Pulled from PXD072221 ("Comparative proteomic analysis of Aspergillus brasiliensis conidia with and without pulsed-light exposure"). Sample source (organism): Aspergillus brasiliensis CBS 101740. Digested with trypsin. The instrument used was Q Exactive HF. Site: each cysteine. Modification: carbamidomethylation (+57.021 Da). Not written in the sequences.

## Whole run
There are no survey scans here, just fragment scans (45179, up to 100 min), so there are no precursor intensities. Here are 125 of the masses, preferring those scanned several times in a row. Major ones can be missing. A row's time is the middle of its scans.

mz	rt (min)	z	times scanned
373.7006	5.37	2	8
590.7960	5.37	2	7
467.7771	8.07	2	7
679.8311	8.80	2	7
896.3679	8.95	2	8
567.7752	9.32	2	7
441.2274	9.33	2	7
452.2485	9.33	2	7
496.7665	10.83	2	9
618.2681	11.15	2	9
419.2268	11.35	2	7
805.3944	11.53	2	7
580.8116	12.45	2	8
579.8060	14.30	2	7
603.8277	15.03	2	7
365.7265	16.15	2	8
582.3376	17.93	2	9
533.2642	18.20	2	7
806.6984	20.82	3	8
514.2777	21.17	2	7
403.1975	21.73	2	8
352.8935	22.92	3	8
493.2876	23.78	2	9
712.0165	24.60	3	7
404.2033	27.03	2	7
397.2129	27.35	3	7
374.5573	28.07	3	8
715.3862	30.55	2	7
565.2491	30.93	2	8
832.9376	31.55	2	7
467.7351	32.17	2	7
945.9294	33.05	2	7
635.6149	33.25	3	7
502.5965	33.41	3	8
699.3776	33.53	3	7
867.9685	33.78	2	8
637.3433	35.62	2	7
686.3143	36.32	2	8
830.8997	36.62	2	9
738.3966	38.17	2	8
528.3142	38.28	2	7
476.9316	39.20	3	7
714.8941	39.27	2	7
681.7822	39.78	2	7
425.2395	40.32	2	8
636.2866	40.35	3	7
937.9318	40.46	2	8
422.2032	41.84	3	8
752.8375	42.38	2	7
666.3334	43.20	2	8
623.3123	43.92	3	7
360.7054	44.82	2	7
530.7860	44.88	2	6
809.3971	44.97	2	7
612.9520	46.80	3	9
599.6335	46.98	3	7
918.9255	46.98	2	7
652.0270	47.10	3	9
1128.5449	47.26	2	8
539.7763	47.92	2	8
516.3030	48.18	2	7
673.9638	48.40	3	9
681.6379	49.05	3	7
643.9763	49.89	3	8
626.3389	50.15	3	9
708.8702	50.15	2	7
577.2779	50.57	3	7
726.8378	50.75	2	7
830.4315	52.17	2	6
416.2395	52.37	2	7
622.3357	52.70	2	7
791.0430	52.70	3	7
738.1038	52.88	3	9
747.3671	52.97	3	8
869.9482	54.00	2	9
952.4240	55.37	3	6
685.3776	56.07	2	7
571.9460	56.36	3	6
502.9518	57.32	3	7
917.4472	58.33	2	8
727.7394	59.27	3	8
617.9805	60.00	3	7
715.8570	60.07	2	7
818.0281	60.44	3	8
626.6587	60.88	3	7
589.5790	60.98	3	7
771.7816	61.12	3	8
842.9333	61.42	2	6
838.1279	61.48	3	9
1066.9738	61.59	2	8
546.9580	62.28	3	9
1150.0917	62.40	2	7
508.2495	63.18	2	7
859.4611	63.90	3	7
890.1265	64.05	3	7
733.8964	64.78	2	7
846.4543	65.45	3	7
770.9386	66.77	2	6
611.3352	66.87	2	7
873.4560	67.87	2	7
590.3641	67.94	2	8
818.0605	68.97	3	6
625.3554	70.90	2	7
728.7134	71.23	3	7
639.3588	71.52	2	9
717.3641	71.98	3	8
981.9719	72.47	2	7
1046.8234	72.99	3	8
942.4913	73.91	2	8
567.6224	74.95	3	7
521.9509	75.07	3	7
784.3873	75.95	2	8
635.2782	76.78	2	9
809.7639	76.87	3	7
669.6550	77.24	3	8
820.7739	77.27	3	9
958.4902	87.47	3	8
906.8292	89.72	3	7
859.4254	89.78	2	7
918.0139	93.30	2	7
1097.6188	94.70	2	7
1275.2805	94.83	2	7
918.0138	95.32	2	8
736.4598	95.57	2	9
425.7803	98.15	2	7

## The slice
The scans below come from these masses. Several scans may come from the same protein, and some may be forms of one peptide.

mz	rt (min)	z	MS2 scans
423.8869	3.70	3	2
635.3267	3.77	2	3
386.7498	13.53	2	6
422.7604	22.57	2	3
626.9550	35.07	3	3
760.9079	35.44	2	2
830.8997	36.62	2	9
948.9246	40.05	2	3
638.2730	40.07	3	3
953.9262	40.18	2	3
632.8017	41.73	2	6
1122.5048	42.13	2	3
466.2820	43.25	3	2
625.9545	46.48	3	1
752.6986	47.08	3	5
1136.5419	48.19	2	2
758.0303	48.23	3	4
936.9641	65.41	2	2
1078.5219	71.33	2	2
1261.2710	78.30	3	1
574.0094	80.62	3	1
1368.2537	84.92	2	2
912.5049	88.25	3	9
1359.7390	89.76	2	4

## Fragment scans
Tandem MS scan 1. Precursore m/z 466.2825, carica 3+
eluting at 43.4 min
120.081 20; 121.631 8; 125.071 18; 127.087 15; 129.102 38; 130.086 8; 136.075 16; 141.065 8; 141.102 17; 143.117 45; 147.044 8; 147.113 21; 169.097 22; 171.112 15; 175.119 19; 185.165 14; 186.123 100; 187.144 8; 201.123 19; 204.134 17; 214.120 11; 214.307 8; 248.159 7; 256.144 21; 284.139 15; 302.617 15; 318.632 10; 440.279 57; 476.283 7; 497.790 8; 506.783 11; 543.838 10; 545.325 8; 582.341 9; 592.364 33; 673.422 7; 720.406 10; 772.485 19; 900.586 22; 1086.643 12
Annotation: y1 at 147.11 | y2 at 204.13 | y5 at 545.33 | y6 at 673.42 | y7 at 772.49 | y8 at 900.59 | y9^2 at 543.84 | y10^2 at 592.36 | b2 at 214.12 | y1-H2O at 129.10 | y1-NH3 at 130.09 | a2 at 186.12
Peptide call: NVPWKVKDLLGK (99%)
Source protein: Phosphatidylserine decarboxylase (ASPBRDRAFT_49221, A0A1L9U396)

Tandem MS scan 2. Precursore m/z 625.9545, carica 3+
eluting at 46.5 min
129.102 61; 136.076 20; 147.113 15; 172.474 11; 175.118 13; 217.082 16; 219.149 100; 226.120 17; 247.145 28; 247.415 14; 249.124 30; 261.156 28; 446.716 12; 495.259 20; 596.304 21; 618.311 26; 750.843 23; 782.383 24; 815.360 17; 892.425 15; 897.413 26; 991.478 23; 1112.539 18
Annotation: y1 at 147.11 | y2 at 261.16 | y4 at 495.26 | y5 at 596.30 | y6 at 782.38 | y7 at 897.41 | y9 at 1112.54 | y13^2 at 750.84 | y14^2 at 815.36 | b2 at 247.15 | y1-H2O at 129.10 | a2 at 219.15 | internal ES at 217.08
Peptide call: VFESEGDSKN[Deamidated]WTSFNK (98%)
Source protein: Phosphatidylserine decarboxylase (ASPBRDRAFT_49221, A0A1L9U396)

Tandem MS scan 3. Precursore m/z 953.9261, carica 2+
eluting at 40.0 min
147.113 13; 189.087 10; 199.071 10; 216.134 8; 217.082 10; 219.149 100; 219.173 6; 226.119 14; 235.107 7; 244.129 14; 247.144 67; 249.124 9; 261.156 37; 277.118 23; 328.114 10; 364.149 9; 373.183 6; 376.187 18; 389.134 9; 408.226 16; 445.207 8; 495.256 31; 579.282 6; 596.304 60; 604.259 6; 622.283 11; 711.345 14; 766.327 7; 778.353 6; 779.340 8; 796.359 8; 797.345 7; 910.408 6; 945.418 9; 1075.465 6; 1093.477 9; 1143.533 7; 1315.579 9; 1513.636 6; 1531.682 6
Compared with scan 2, the neutral mass is about 31.00 Da heavier. Shared peaks include that scan's b2, y1, y2, y4 and y5. Moved by the same mass: that scan's y9 to 1143.53.
Annotation: y1 at 147.11 | y2 at 261.16 | y3 at 408.23 | y4 at 495.26 | y5 at 596.30 | y9 at 1143.53 | y11 at 1315.58 | b2 at 247.14 | b3 at 376.19 | b10 at 1093.48 | y2-NH3 at 244.13 | y5-NH3 at 579.28 | y6-H2O at 796.36 | y6-NH3 at 797.35 | y7-H2O at 910.41 | b4-H2O at 445.21 | b10-H2O at 1075.47 | a2 at 219.15 | precursor-NH3^2 at 945.42 | internal TS at 189.09 | internal ES-H2O at 199.07 | internal SK at 216.13 | internal ES at 217.08 | internal SF at 235.11 | internal FE-CO at 249.12 | internal FE at 277.12 | internal FES at 364.15
Peptide call: VFESEGDSKNW[Dioxidation]TSFNK (90%)
Source protein: Phosphatidylserine decarboxylase (ASPBRDRAFT_49221, A0A1L9U396)

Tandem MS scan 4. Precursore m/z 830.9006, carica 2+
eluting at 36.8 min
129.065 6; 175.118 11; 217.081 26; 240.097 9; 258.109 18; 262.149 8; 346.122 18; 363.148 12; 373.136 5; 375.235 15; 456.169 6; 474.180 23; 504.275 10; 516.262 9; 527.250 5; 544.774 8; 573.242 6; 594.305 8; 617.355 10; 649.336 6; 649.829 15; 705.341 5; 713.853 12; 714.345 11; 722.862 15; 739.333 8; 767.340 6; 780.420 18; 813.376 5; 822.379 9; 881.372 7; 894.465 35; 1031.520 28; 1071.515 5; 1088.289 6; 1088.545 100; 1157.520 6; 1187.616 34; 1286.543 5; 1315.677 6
Annotation: none
Peptide call: unidentified

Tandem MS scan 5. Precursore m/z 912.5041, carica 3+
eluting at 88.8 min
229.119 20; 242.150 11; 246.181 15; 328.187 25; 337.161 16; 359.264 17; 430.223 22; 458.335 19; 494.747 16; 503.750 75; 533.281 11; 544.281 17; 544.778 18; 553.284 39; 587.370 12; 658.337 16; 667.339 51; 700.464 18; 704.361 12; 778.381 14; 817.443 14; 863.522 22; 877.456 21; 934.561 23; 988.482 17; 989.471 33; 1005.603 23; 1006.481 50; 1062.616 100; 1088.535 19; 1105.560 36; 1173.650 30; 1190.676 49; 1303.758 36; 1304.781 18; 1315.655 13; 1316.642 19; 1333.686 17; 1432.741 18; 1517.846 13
Annotation: y2 at 246.18 | y3 at 359.26 | y4 at 458.34 | y5 at 587.37 | y6 at 700.46 | y7 at 863.52 | y8 at 934.56 | y9 at 1005.60 | y10 at 1062.62 | y11 at 1190.68 | y12 at 1303.76 | y14 at 1517.85 | b3 at 337.16 | b5 at 533.28 | b8 at 778.38 | b9 at 877.46 | b10^2 at 503.75 | b11 at 1105.56 | b11^2 at 553.28 | b13 at 1333.69 | b13^2 at 667.34 | b14 at 1432.74 | y11-NH3 at 1173.65 | b9-H2O^2 at 430.22 | b10-H2O at 988.48 | b10-NH3 at 989.47 | b10-H2O^2 at 494.75 | b11-NH3 at 1088.54 | b11-H2O^2 at 544.28 | b11-NH3^2 at 544.78 | b13-H2O at 1315.66 | b13-NH3 at 1316.64 | b13-H2O^2 at 658.34 | internal VE at 229.12 | internal IQ at 242.15 | internal VEV at 328.19
Peptide call: QHAPVSGTVEVIDVIQGAAYLEVLVK (99%)
Source protein: Phosphatidylserine decarboxylase (ASPBRDRAFT_49221, A0A1L9U396)

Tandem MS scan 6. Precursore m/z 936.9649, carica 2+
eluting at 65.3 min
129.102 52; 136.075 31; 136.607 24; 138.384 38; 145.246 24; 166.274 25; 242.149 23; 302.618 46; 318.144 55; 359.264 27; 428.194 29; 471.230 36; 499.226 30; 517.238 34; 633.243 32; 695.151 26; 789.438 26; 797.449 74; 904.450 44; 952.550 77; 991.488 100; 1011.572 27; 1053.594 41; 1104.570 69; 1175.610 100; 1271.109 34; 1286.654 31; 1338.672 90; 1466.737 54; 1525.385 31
Annotation: y3 at 359.26 | y7 at 789.44 | y8 at 904.45 | y9 at 991.49 | y10 at 1104.57 | y11 at 1175.61 | y12 at 1338.67 | y14 at 1466.74 | y1-H2O at 129.10 | b3-H2O at 318.14 | b6-H2O at 517.24 | imm(Y) at 136.08
Peptide call: STFAGAYAISDDSEVVLK (90%)
Source protein: Phosphatidylserine decarboxylase (ASPBRDRAFT_49221, A0A1L9U396)

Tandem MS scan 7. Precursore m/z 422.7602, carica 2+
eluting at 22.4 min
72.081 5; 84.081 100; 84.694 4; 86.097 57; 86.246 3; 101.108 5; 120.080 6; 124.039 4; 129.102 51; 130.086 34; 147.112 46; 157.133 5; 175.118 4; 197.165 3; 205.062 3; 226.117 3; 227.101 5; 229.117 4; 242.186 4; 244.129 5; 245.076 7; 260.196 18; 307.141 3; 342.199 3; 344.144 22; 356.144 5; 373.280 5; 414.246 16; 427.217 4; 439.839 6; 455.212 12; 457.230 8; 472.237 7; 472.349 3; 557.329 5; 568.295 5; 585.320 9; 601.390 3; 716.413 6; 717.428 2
Annotation: y1 at 147.11 | y2 at 260.20 | y3 at 373.28 | y4 at 472.35 | y5 at 601.39 | y6 at 716.41 | b2 at 244.13 | b4 at 472.24 | b5 at 585.32 | y1-H2O at 129.10 | y1-NH3 at 130.09 | y2-H2O at 242.19 | b2-H2O at 226.12 | b2-NH3 at 227.10 | b3-NH3 at 356.14 | b4-NH3 at 455.21 | b5-NH3 at 568.30 | a1 at 101.11 | a5 at 557.33 | precursor-NH3^2 at 414.25 | internal EV at 229.12 | internal DE at 245.08 | internal EVI at 342.20 | internal DEV at 344.14 | internal DEVI at 457.23 | imm(V) at 72.08 | imm(K-NH3) at 84.08 | imm(L/I) at 86.10
Peptide call: KDEVILK (99%)
Source protein: Phosphatidylserine decarboxylase (ASPBRDRAFT_49221, A0A1L9U396)

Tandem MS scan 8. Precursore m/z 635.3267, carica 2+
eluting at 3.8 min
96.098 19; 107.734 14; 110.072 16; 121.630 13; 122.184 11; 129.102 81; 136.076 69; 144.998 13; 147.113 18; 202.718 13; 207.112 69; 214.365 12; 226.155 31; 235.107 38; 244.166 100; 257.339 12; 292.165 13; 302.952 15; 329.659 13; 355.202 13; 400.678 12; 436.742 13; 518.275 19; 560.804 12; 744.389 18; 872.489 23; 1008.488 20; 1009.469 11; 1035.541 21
Annotation: y1 at 147.11 | y2 at 244.17 | y6 at 744.39 | y7 at 872.49 | y7^2 at 436.74 | y8 at 1035.54 | y8^2 at 518.28 | b2 at 235.11 | y1-H2O at 129.10 | y2-H2O at 226.16 | y3-H2O at 355.20 | b8-H2O at 1008.49 | b8-NH3 at 1009.47 | a2 at 207.11 | internal YK at 292.17 | imm(Y) at 136.08
Peptide call: AYYKENKEPK (99%)
Source protein: Phosphatidylserine decarboxylase (ASPBRDRAFT_49221, A0A1L9U396)

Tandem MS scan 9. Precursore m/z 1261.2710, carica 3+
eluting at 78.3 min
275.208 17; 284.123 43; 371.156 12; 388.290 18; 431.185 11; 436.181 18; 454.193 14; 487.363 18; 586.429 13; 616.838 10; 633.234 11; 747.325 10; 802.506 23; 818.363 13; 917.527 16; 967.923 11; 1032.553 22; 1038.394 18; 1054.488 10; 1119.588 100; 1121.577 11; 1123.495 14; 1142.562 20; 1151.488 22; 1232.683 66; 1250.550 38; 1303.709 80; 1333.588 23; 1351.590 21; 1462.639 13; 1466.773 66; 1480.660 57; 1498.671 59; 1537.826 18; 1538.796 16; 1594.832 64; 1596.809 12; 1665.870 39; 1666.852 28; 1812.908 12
Annotation: none
Peptide call: no confident match

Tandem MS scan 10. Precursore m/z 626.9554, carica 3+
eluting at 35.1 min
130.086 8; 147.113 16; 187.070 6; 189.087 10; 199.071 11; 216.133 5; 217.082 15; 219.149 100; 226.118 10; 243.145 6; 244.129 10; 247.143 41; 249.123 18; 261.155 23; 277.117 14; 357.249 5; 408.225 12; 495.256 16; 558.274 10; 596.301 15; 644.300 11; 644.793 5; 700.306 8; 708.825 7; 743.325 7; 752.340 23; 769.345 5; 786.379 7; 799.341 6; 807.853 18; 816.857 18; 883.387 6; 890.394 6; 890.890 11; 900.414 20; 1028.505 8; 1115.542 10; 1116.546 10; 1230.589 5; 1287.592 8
Against scan 2, this peptide measures about 3.00 Da heavier. The peaks in common include that scan's b2, y1, y2, y4 and y5. Shifted by that mass, divided by the ion's charge: scan 2's y7 to 900.41, y9 to 1115.54, y13^2 to 752.34, y14^2 to 816.86.
Annotation: y1 at 147.11 | y2 at 261.16 | y3 at 408.23 | y4 at 495.26 | y5 at 596.30 | y6 at 786.38 | y7 at 900.41 | y8 at 1028.51 | y9 at 1115.54 | y9^2 at 558.27 | y10 at 1230.59 | y11 at 1287.59 | y11^2 at 644.30 | y12^2 at 708.83 | y13^2 at 752.34 | y14^2 at 816.86 | y15^2 at 890.39 | b2 at 247.14 | y1-NH3 at 130.09 | y2-H2O at 243.15 | y2-NH3 at 244.13 | y6-NH3 at 769.35 | y7-NH3 at 883.39 | y12-NH3^2 at 700.31 | y13-H2O^2 at 743.33 | y14-H2O^2 at 807.85 | a2 at 219.15 | internal EG at 187.07 | internal TS at 189.09 | internal ES-H2O at 199.07 | internal SK at 216.13 | internal ES at 217.08 | internal FE-CO at 249.12 | internal FE at 277.12 | y15^2 M+1 at 890.89 | y9 M+1 at 1116.55
Peptide call: VFESEGDSKNW[Trp->Kynurenin]TSFNK (90%)
Source protein: Phosphatidylserine decarboxylase (ASPBRDRAFT_49221, A0A1L9U396)

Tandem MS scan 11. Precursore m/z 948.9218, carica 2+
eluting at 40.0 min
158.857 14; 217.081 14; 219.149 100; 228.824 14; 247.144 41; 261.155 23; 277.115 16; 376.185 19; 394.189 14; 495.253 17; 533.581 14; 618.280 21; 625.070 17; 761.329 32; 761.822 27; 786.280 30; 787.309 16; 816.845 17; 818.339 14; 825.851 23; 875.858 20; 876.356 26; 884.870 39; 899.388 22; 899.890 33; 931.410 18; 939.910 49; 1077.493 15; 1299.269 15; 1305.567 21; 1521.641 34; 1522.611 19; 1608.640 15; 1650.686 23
Against scan 3, the neutral mass is about 10.01 Da lighter. Recurring here: scan 3's b2, b3, y2 and y4. Moved by the same mass: that scan's y11 to 1305.57.
Annotation: y2 at 261.16 | y4 at 495.25 | y11 at 1305.57 | y13 at 1521.64 | y13^2 at 761.33 | y14 at 1650.69 | y14^2 at 825.85 | y15^2 at 899.39 | b2 at 247.14 | b3 at 376.19 | b7 at 786.28 | b15^2 at 875.86 | y14-H2O^2 at 816.85 | a2 at 219.15 | precursor-H2O^2 at 939.91 | internal ES at 217.08 | internal FE at 277.12 | b15^2 M+1 at 876.36 | y15^2 M+1 at 899.89
Peptide call: VFESEGDSKNWTSFNK plus a sodium ion in place of a proton (+21.982 Da), site not determined (90%)
Source protein: Phosphatidylserine decarboxylase (ASPBRDRAFT_49221, A0A1L9U396)

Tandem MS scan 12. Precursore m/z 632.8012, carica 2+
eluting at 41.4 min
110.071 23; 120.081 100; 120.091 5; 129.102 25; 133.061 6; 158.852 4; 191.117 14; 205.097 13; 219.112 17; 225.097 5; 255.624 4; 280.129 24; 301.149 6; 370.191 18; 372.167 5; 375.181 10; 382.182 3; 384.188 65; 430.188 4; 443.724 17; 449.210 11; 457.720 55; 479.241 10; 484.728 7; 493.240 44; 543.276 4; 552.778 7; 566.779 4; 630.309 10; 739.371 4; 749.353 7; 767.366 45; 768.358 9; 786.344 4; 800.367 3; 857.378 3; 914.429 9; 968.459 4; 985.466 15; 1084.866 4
Annotation: y2 at 133.06 | y3 at 280.13 | b3 at 301.15 | b4 at 430.19 | b5 at 543.28 | b6 at 630.31 | b7 at 767.37 | b7^2 at 384.19 | b8 at 914.43 | b8^2 at 457.72 | b9 at 985.47 | b9^2 at 493.24 | b10^2 at 566.78 | b7-H2O at 749.35 | b7-H2O^2 at 375.18 | b8-NH3^2 at 449.21 | b9-NH3^2 at 484.73 | a7 at 739.37 | internal FA-CO at 191.12 | internal FG at 205.10 | internal FA at 219.11 | internal SH at 225.10 | internal SHF at 372.17 | imm(H) at 110.07 | imm(F) at 120.08
Peptide call: KGDEISHFAFGG (99%)
Source protein: Phosphatidylserine decarboxylase (ASPBRDRAFT_49221, A0A1L9U396)

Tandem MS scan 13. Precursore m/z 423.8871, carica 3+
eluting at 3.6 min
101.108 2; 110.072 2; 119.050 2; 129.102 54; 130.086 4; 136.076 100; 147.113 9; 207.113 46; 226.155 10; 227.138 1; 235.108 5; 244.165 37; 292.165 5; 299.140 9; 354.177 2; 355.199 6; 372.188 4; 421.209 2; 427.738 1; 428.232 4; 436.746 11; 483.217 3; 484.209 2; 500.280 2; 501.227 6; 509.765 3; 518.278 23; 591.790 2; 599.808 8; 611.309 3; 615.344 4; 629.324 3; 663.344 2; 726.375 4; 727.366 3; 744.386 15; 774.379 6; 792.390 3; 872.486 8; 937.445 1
Same neutral mass as scan 8, in a different charge state and at about the same time. Recurring here: scan 8's b2, y1, y2, y6, y7, y7^2 and y8^2.
Annotation: y1 at 147.11 | y2 at 244.17 | y5 at 615.34 | y6 at 744.39 | y7 at 872.49 | y7^2 at 436.75 | y8^2 at 518.28 | y9^2 at 599.81 | b2 at 235.11 | y1-H2O at 129.10 | y1-NH3 at 130.09 | y2-H2O at 226.16 | y2-NH3 at 227.14 | y3-H2O at 355.20 | y6-H2O at 726.38 | y6-NH3 at 727.37 | y7-H2O^2 at 427.74 | y7-NH3^2 at 428.23 | y8-NH3^2 at 509.77 | a2 at 207.11 | internal YK at 292.17 | internal KEN-H2O at 354.18 | internal KEN at 372.19 | internal YKE at 421.21 | internal KENK at 500.28 | internal ENKE at 501.23 | imm(K) at 101.11 | imm(Y) at 136.08
Peptide call: AYYKENKEPK (99%)
Source protein: Phosphatidylserine decarboxylase (ASPBRDRAFT_49221, A0A1L9U396)

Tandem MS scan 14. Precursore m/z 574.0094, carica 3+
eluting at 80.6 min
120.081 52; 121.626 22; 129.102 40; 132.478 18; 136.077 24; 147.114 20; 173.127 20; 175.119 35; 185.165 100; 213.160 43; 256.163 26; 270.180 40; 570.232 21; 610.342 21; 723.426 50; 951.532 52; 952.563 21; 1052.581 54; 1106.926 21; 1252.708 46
Annotation: y1 at 175.12 | y5 at 610.34 | y6 at 723.43 | y8 at 951.53 | y9 at 1052.58 | y11 at 1252.71 | b2 at 213.16 | b3 at 270.18 | a2 at 185.17 | internal VGV at 256.16
Peptide call: LVGVVSLTDILNLHAR (99%)
Source protein: Protein SDS23 (ASPBRDRAFT_56470, A0A1L9UGE5)

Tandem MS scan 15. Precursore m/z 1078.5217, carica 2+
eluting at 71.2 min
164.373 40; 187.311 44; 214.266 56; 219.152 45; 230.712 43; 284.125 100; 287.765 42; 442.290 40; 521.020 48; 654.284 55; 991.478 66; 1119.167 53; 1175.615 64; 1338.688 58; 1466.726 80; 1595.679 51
Relative to scan 6, this peptide measures about 283.11 Da heavier. The peaks in common include that scan's y9, y11, y12 and y14.
Annotation: y9 at 991.48 | y11 at 1175.62 | y12 at 1338.69 | y14 at 1466.73 | b3 at 284.13
Peptide call: PADSTFAGAYAISDDSEVVLK (90%)
Source protein: Phosphatidylserine decarboxylase (ASPBRDRAFT_49221, A0A1L9U396)

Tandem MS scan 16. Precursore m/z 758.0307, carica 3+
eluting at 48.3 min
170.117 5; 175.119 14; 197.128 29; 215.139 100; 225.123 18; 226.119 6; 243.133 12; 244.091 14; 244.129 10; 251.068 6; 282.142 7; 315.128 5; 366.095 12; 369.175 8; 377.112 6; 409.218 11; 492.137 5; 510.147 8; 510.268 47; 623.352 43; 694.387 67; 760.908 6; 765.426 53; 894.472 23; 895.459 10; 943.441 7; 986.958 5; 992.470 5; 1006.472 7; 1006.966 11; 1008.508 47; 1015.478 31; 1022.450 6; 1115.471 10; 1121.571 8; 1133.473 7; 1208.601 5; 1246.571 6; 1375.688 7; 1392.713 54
Annotation: y1 at 175.12 | y3 at 409.22 | y4 at 510.27 | y5 at 623.35 | y6 at 694.39 | y7 at 765.43 | y8 at 894.47 | y9 at 1008.51 | y13 at 1392.71 | y14^2 at 760.91 | y17^2 at 943.44 | y18^2 at 986.96 | y19^2 at 1015.48 | b2 at 243.13 | y13-NH3 at 1375.69 | y19-H2O^2 at 1006.47 | y19-NH3^2 at 1006.97 | b2-H2O at 225.12 | b3-H2O at 282.14 | b4-H2O at 369.18 | b11-H2O at 1133.47 | b12-H2O at 1246.57 | a2 at 215.14 | internal NE at 244.09 | internal DK at 244.13 | internal SM[Dioxidation] at 251.07 | internal NEA at 315.13 | internal SM[Dioxidation]D at 366.10
Peptide call: EIGSSM[Dioxidation]DKPSSINEAAITSFR (85%)
Source protein: Phosphatidylserine decarboxylase (ASPBRDRAFT_49221, A0A1L9U396)

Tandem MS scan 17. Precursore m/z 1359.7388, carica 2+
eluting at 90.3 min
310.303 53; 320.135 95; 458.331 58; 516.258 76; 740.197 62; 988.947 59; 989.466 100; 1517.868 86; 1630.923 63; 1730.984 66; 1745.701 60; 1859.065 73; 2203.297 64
Against scan 5, the neutral mass is about 17.03 Da lighter. The peaks in common include scan 5's y4 and y14. Shifted by that mass: scan 5's b3 to 320.14, b5 to 516.26.
Annotation: y4 at 458.33 | y14 at 1517.87 | y15 at 1630.92 | y17 at 1859.07 | b3 at 320.14 | b5 at 516.26 | b10 at 989.47
Peptide call: [Gln->pyro-Glu]-QHAPVSGTVEVIDVIQGAAYLEVLVK (90%)
Source protein: Phosphatidylserine decarboxylase (ASPBRDRAFT_49221, A0A1L9U396)

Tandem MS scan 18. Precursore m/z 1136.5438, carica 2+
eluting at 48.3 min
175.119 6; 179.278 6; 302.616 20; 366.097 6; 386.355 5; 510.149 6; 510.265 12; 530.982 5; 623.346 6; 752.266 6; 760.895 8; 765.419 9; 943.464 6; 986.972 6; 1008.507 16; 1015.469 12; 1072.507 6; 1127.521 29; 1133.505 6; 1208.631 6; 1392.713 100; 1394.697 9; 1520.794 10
Same neutral mass as scan 16, at another charge and at about the same time. Recurring here: scan 16's y4, y5, y7, y9, y13, y14^2, y18^2 and y19^2.
Annotation: y1 at 175.12 | y4 at 510.27 | y5 at 623.35 | y7 at 765.42 | y9 at 1008.51 | y11 at 1208.63 | y13 at 1392.71 | y14 at 1520.79 | y14^2 at 760.90 | y17^2 at 943.46 | y18^2 at 986.97 | y19^2 at 1015.47 | b7 at 752.27 | precursor-H2O^2 at 1127.52 | internal SM[Dioxidation]D at 366.10
Peptide call: EIGSSM[Dioxidation]DKPSSINEAAITSFR (80%)
Source protein: Phosphatidylserine decarboxylase (ASPBRDRAFT_49221, A0A1L9U396), if the peptide is right

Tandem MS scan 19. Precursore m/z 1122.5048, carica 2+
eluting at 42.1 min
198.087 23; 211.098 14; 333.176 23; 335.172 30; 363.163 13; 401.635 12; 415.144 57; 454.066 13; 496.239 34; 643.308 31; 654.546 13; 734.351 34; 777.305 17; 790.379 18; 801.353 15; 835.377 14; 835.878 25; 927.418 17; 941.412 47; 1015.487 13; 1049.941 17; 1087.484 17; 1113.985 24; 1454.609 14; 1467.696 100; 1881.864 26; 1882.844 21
Annotation: y3 at 333.18 | y4 at 496.24 | y5 at 643.31 | y6 at 790.38 | y7 at 927.42 | y12 at 1467.70 | y12^2 at 734.35 | y14^2 at 835.38 | y16 at 1881.86 | y16^2 at 941.41 | b4 at 363.16 | b8 at 777.31 | b14 at 1454.61 | b15^2 at 801.35 | b3-H2O at 198.09 | a4 at 335.17 | precursor-NH3^2 at 1113.99 | internal PDSD at 415.14 | y14^2 M+1 at 835.88
Peptide call: ASGFPDSDPASREHFFYGEK (90%)
Source protein: Phosphatidylserine decarboxylase (ASPBRDRAFT_49221, A0A1L9U396)

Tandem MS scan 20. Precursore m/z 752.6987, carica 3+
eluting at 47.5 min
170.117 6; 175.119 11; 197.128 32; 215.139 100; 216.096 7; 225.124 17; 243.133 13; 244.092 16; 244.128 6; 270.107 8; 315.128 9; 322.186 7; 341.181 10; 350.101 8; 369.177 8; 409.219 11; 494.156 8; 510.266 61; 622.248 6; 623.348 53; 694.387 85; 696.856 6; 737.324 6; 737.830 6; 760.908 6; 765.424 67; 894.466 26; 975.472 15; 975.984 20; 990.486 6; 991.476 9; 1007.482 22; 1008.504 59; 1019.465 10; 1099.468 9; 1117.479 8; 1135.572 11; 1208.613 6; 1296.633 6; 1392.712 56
Relative to scan 16, this peptide measures about 16.00 Da lighter. The peaks in common include scan 16's y4, y5, y6, y7, y8, y9, y13 and y14^2. Shifted by that mass, divided by the ion's charge: scan 16's y19^2 to 1007.48.
Annotation: y1 at 175.12 | y2 at 322.19 | y3 at 409.22 | y4 at 510.27 | y5 at 623.35 | y6 at 694.39 | y7 at 765.42 | y8 at 894.47 | y9 at 1008.50 | y11 at 1208.61 | y13 at 1392.71 | y13^2 at 696.86 | y14^2 at 760.91 | y19^2 at 1007.48 | b2 at 243.13 | y9-NH3 at 991.48 | b2-H2O at 225.12 | b4-H2O at 369.18 | b11-H2O at 1117.48 | b14-H2O^2 at 737.32 | a2 at 215.14 | internal NE-CO at 216.10 | internal NE at 244.09 | internal DK at 244.13 | internal NEA at 315.13 | internal DKP at 341.18 | internal SM[Oxidation]D at 350.10 | b14-H2O^2 M+1 at 737.83
Peptide call: EIGSSM[Oxidation]DKPSSINEAAITSFR (99%)
Source protein: Phosphatidylserine decarboxylase (ASPBRDRAFT_49221, A0A1L9U396)

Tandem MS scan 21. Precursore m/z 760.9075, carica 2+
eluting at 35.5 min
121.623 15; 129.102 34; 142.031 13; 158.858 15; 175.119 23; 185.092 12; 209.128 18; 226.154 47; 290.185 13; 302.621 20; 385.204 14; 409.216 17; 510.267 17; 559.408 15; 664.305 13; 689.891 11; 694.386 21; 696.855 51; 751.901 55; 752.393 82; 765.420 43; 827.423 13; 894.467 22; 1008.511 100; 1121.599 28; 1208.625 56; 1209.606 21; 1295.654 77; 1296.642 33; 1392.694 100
Relative to scan 20, the neutral mass is about 735.27 Da lighter. Recurring here: scan 20's y4, y6, y7, y8, y9, y11, y13 and y13^2.
Annotation: y1 at 175.12 | y3 at 409.22 | y4 at 510.27 | y6 at 694.39 | y7 at 765.42 | y8 at 894.47 | y9 at 1008.51 | y10 at 1121.60 | y11 at 1208.63 | y12 at 1295.65 | y13 at 1392.69 | y13^2 at 696.86 | b2 at 226.15 | b8 at 827.42 | b2-NH3 at 209.13 | precursor-H2O^2 at 751.90 | precursor-NH3^2 at 752.39 | internal PS at 185.09 | internal PSSI at 385.20
Peptide call: KPSSINEAAITSFR (99%)
Source protein: Phosphatidylserine decarboxylase (ASPBRDRAFT_49221, A0A1L9U396)

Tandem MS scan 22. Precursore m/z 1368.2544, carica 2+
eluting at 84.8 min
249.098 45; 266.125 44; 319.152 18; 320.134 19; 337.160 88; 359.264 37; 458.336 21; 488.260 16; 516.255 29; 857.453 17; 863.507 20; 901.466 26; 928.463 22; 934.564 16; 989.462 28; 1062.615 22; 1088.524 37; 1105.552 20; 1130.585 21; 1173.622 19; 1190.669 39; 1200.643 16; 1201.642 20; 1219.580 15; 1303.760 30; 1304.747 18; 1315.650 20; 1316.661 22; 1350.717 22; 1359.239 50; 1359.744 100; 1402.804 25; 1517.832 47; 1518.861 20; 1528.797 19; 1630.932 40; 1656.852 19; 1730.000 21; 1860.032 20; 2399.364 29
The same neutral mass as scan 5, in a different charge state, but 4 min earlier. The peaks in common include that scan's y3, y4, y7, y8, y10, y11, y12 and y14.
Annotation: y3 at 359.26 | y4 at 458.34 | y7 at 863.51 | y8 at 934.56 | y10 at 1062.62 | y11 at 1190.67 | y12 at 1303.76 | y13 at 1402.80 | y14 at 1517.83 | y15 at 1630.93 | y16 at 1730.00 | y23 at 2399.36 | b2 at 266.13 | b3 at 337.16 | b11 at 1105.55 | b18^2 at 901.47 | b2-NH3 at 249.10 | b3-H2O at 319.15 | b3-NH3 at 320.13 | b5-NH3 at 516.26 | b10-NH3 at 989.46 | b11-NH3 at 1088.52 | b12-H2O at 1200.64 | b12-NH3 at 1201.64 | b13-H2O at 1315.65 | b13-NH3 at 1316.66 | b15-NH3 at 1528.80 | b16-NH3 at 1656.85 | b17-NH3^2 at 857.45 | b19-NH3^2 at 928.46 | b22-H2O^2 at 1130.59 | precursor-H2O^2 at 1359.24 | precursor-NH3^2 at 1359.74
Peptide call: QHAPVSGTVEVIDVIQGAAYLEVLVK (99%)
Source protein: Phosphatidylserine decarboxylase (ASPBRDRAFT_49221, A0A1L9U396)

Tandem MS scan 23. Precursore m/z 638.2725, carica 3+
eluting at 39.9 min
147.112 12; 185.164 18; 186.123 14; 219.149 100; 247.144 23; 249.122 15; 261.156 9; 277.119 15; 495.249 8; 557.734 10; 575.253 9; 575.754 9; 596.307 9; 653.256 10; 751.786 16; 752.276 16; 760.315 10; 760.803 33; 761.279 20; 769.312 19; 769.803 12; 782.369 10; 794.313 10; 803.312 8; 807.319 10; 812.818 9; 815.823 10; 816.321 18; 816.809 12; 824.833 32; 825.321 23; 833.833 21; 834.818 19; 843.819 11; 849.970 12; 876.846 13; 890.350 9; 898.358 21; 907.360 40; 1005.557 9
Against scan 3, this peptide measures about 5.96 Da heavier. Shared peaks include that scan's b2, y1, y2, y4 and y5.
Annotation: y1 at 147.11 | y2 at 261.16 | y4 at 495.25 | y5 at 596.31 | y6 at 782.37 | y13^2 at 769.31 | y14^2 at 833.83 | y15^2 at 907.36 | b2 at 247.14 | y13-H2O^2 at 760.32 | y13-NH3^2 at 760.80 | y14-H2O^2 at 824.83 | y14-NH3^2 at 825.32 | y15-H2O^2 at 898.36 | a2 at 219.15 | internal FE-CO at 249.12 | internal FE at 277.12
Peptide call: VFESEGDSKNWTSFNK with a calcium ion in place of two protons (+37.947 Da) (unlocalised) (90%)
Source protein: Phosphatidylserine decarboxylase (ASPBRDRAFT_49221, A0A1L9U396)

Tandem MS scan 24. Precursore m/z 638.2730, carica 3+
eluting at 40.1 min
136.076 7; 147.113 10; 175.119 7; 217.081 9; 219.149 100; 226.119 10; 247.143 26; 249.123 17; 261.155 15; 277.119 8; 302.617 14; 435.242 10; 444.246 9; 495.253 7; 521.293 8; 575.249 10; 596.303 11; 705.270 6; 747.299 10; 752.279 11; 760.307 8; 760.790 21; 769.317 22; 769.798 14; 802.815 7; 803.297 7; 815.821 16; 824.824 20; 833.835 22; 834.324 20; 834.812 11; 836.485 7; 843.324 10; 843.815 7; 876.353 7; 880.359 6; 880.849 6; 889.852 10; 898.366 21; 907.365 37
Annotation: y1 at 147.11 | y2 at 261.16 | y4 at 495.25 | y5 at 596.30 | y13^2 at 769.32 | y14^2 at 833.84 | y15^2 at 907.37 | b2 at 247.14 | y13-H2O^2 at 760.31 | y13-NH3^2 at 760.79 | y14-H2O^2 at 824.82 | y15-H2O^2 at 898.37 | a2 at 219.15 | internal ES at 217.08 | internal FE-CO at 249.12 | internal FE at 277.12
Peptide call: VFESEGDSKNWTSFNK with a calcium ion in place of two protons (+37.947 Da); the site is not settled (40%)
Source protein: Phosphatidylserine decarboxylase (ASPBRDRAFT_49221, A0A1L9U396), if the peptide is right

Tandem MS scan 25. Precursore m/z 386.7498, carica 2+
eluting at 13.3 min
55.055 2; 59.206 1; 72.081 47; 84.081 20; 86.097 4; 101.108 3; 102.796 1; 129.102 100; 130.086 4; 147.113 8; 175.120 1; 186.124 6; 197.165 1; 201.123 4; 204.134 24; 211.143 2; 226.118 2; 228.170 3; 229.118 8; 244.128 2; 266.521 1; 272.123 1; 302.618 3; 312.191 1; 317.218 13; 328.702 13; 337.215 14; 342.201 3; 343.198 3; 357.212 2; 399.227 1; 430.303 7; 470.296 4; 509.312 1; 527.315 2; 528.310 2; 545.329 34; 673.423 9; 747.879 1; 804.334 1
Compared with scan 1, this peptide measures about 624.34 Da lighter. Shared peaks include scan 1's y1, y2, y5 and y6.
Annotation: y1 at 147.11 | y2 at 204.13 | y3 at 317.22 | y4 at 430.30 | y5 at 545.33 | y6 at 673.42 | y6^2 at 337.22 | b2 at 228.17 | b3 at 343.20 | y1-H2O at 129.10 | y1-NH3 at 130.09 | y2-H2O at 186.12 | y5-H2O at 527.32 | y6-NH3^2 at 328.70 | b2-NH3 at 211.14 | internal DL-CO at 201.12 | internal DL at 229.12 | internal KD at 244.13 | internal DLL at 342.20 | internal KDL at 357.21 | internal KDLL at 470.30 | imm(V) at 72.08 | imm(K-NH3) at 84.08 | imm(L/I) at 86.10 | imm(K) at 101.11
Peptide call: VKDLLGK (95%)
Source protein: Phosphatidylserine decarboxylase (ASPBRDRAFT_49221, A0A1L9U396)

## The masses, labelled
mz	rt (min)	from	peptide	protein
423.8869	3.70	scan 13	AYYKENKEPK	Phosphatidylserine decarboxylase (A0A1L9U396)
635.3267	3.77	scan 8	AYYKENKEPK	Phosphatidylserine decarboxylase (A0A1L9U396)
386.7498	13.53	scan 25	VKDLLGK	Phosphatidylserine decarboxylase (A0A1L9U396)
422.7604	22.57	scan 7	KDEVILK	Phosphatidylserine decarboxylase (A0A1L9U396)
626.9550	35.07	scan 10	VFESEGDSKNW[Trp->Kynurenin]TSFNK	Phosphatidylserine decarboxylase (A0A1L9U396)
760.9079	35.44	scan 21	KPSSINEAAITSFR	Phosphatidylserine decarboxylase (A0A1L9U396)
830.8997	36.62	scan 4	unknown	-
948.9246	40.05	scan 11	VFESEGDSKNWTSFNK + a sodium ion in place of a proton (+21.982 Da) (site open)	Phosphatidylserine decarboxylase (A0A1L9U396)
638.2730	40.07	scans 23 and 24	VFESEGDSKNWTSFNK with a calcium ion in place of two protons (+37.947 Da) (unlocalised)	Phosphatidylserine decarboxylase (A0A1L9U396)
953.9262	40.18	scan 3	VFESEGDSKNW[Dioxidation]TSFNK	Phosphatidylserine decarboxylase (A0A1L9U396)
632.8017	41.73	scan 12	KGDEISHFAFGG	Phosphatidylserine decarboxylase (A0A1L9U396)
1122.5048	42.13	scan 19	ASGFPDSDPASREHFFYGEK	Phosphatidylserine decarboxylase (A0A1L9U396)
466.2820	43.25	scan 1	NVPWKVKDLLGK	Phosphatidylserine decarboxylase (A0A1L9U396)
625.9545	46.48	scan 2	VFESEGDSKN[Deamidated]WTSFNK	Phosphatidylserine decarboxylase (A0A1L9U396)
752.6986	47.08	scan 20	EIGSSM[Oxidation]DKPSSINEAAITSFR	Phosphatidylserine decarboxylase (A0A1L9U396)
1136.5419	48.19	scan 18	EIGSSM[Dioxidation]DKPSSINEAAITSFR (uncertain)	Phosphatidylserine decarboxylase (A0A1L9U396), if the peptide is right
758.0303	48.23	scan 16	EIGSSM[Dioxidation]DKPSSINEAAITSFR	Phosphatidylserine decarboxylase (A0A1L9U396)
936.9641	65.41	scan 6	STFAGAYAISDDSEVVLK	Phosphatidylserine decarboxylase (A0A1L9U396)
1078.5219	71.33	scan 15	PADSTFAGAYAISDDSEVVLK	Phosphatidylserine decarboxylase (A0A1L9U396)
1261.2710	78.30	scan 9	unknown	-
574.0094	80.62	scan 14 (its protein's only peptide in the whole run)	LVGVVSLTDILNLHAR	Protein SDS23 (A0A1L9UGE5) (rests on one peptide)
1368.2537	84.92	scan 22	QHAPVSGTVEVIDVIQGAAYLEVLVK	Phosphatidylserine decarboxylase (A0A1L9U396)
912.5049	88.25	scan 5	QHAPVSGTVEVIDVIQGAAYLEVLVK	Phosphatidylserine decarboxylase (A0A1L9U396)
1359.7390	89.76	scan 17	[Gln->pyro-Glu]-QHAPVSGTVEVIDVIQGAAYLEVLVK	Phosphatidylserine decarboxylase (A0A1L9U396)

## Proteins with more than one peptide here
- Scans 1, 2, 3, 5, 6, 7, 8, 10, 11, 12, 13, 15, 16, 17, 19, 20, 21, 22, 23 and 25: 12 peptides of Phosphatidylserine decarboxylase (ASPBRDRAFT_49221, A0A1L9U396). These scans cover residues 115-135, 142-157, 181-201, 209-227, 263-288, 370-381, 394-413 and 417-426 of its 437 residues. Scans 18 and 24 may belong here too.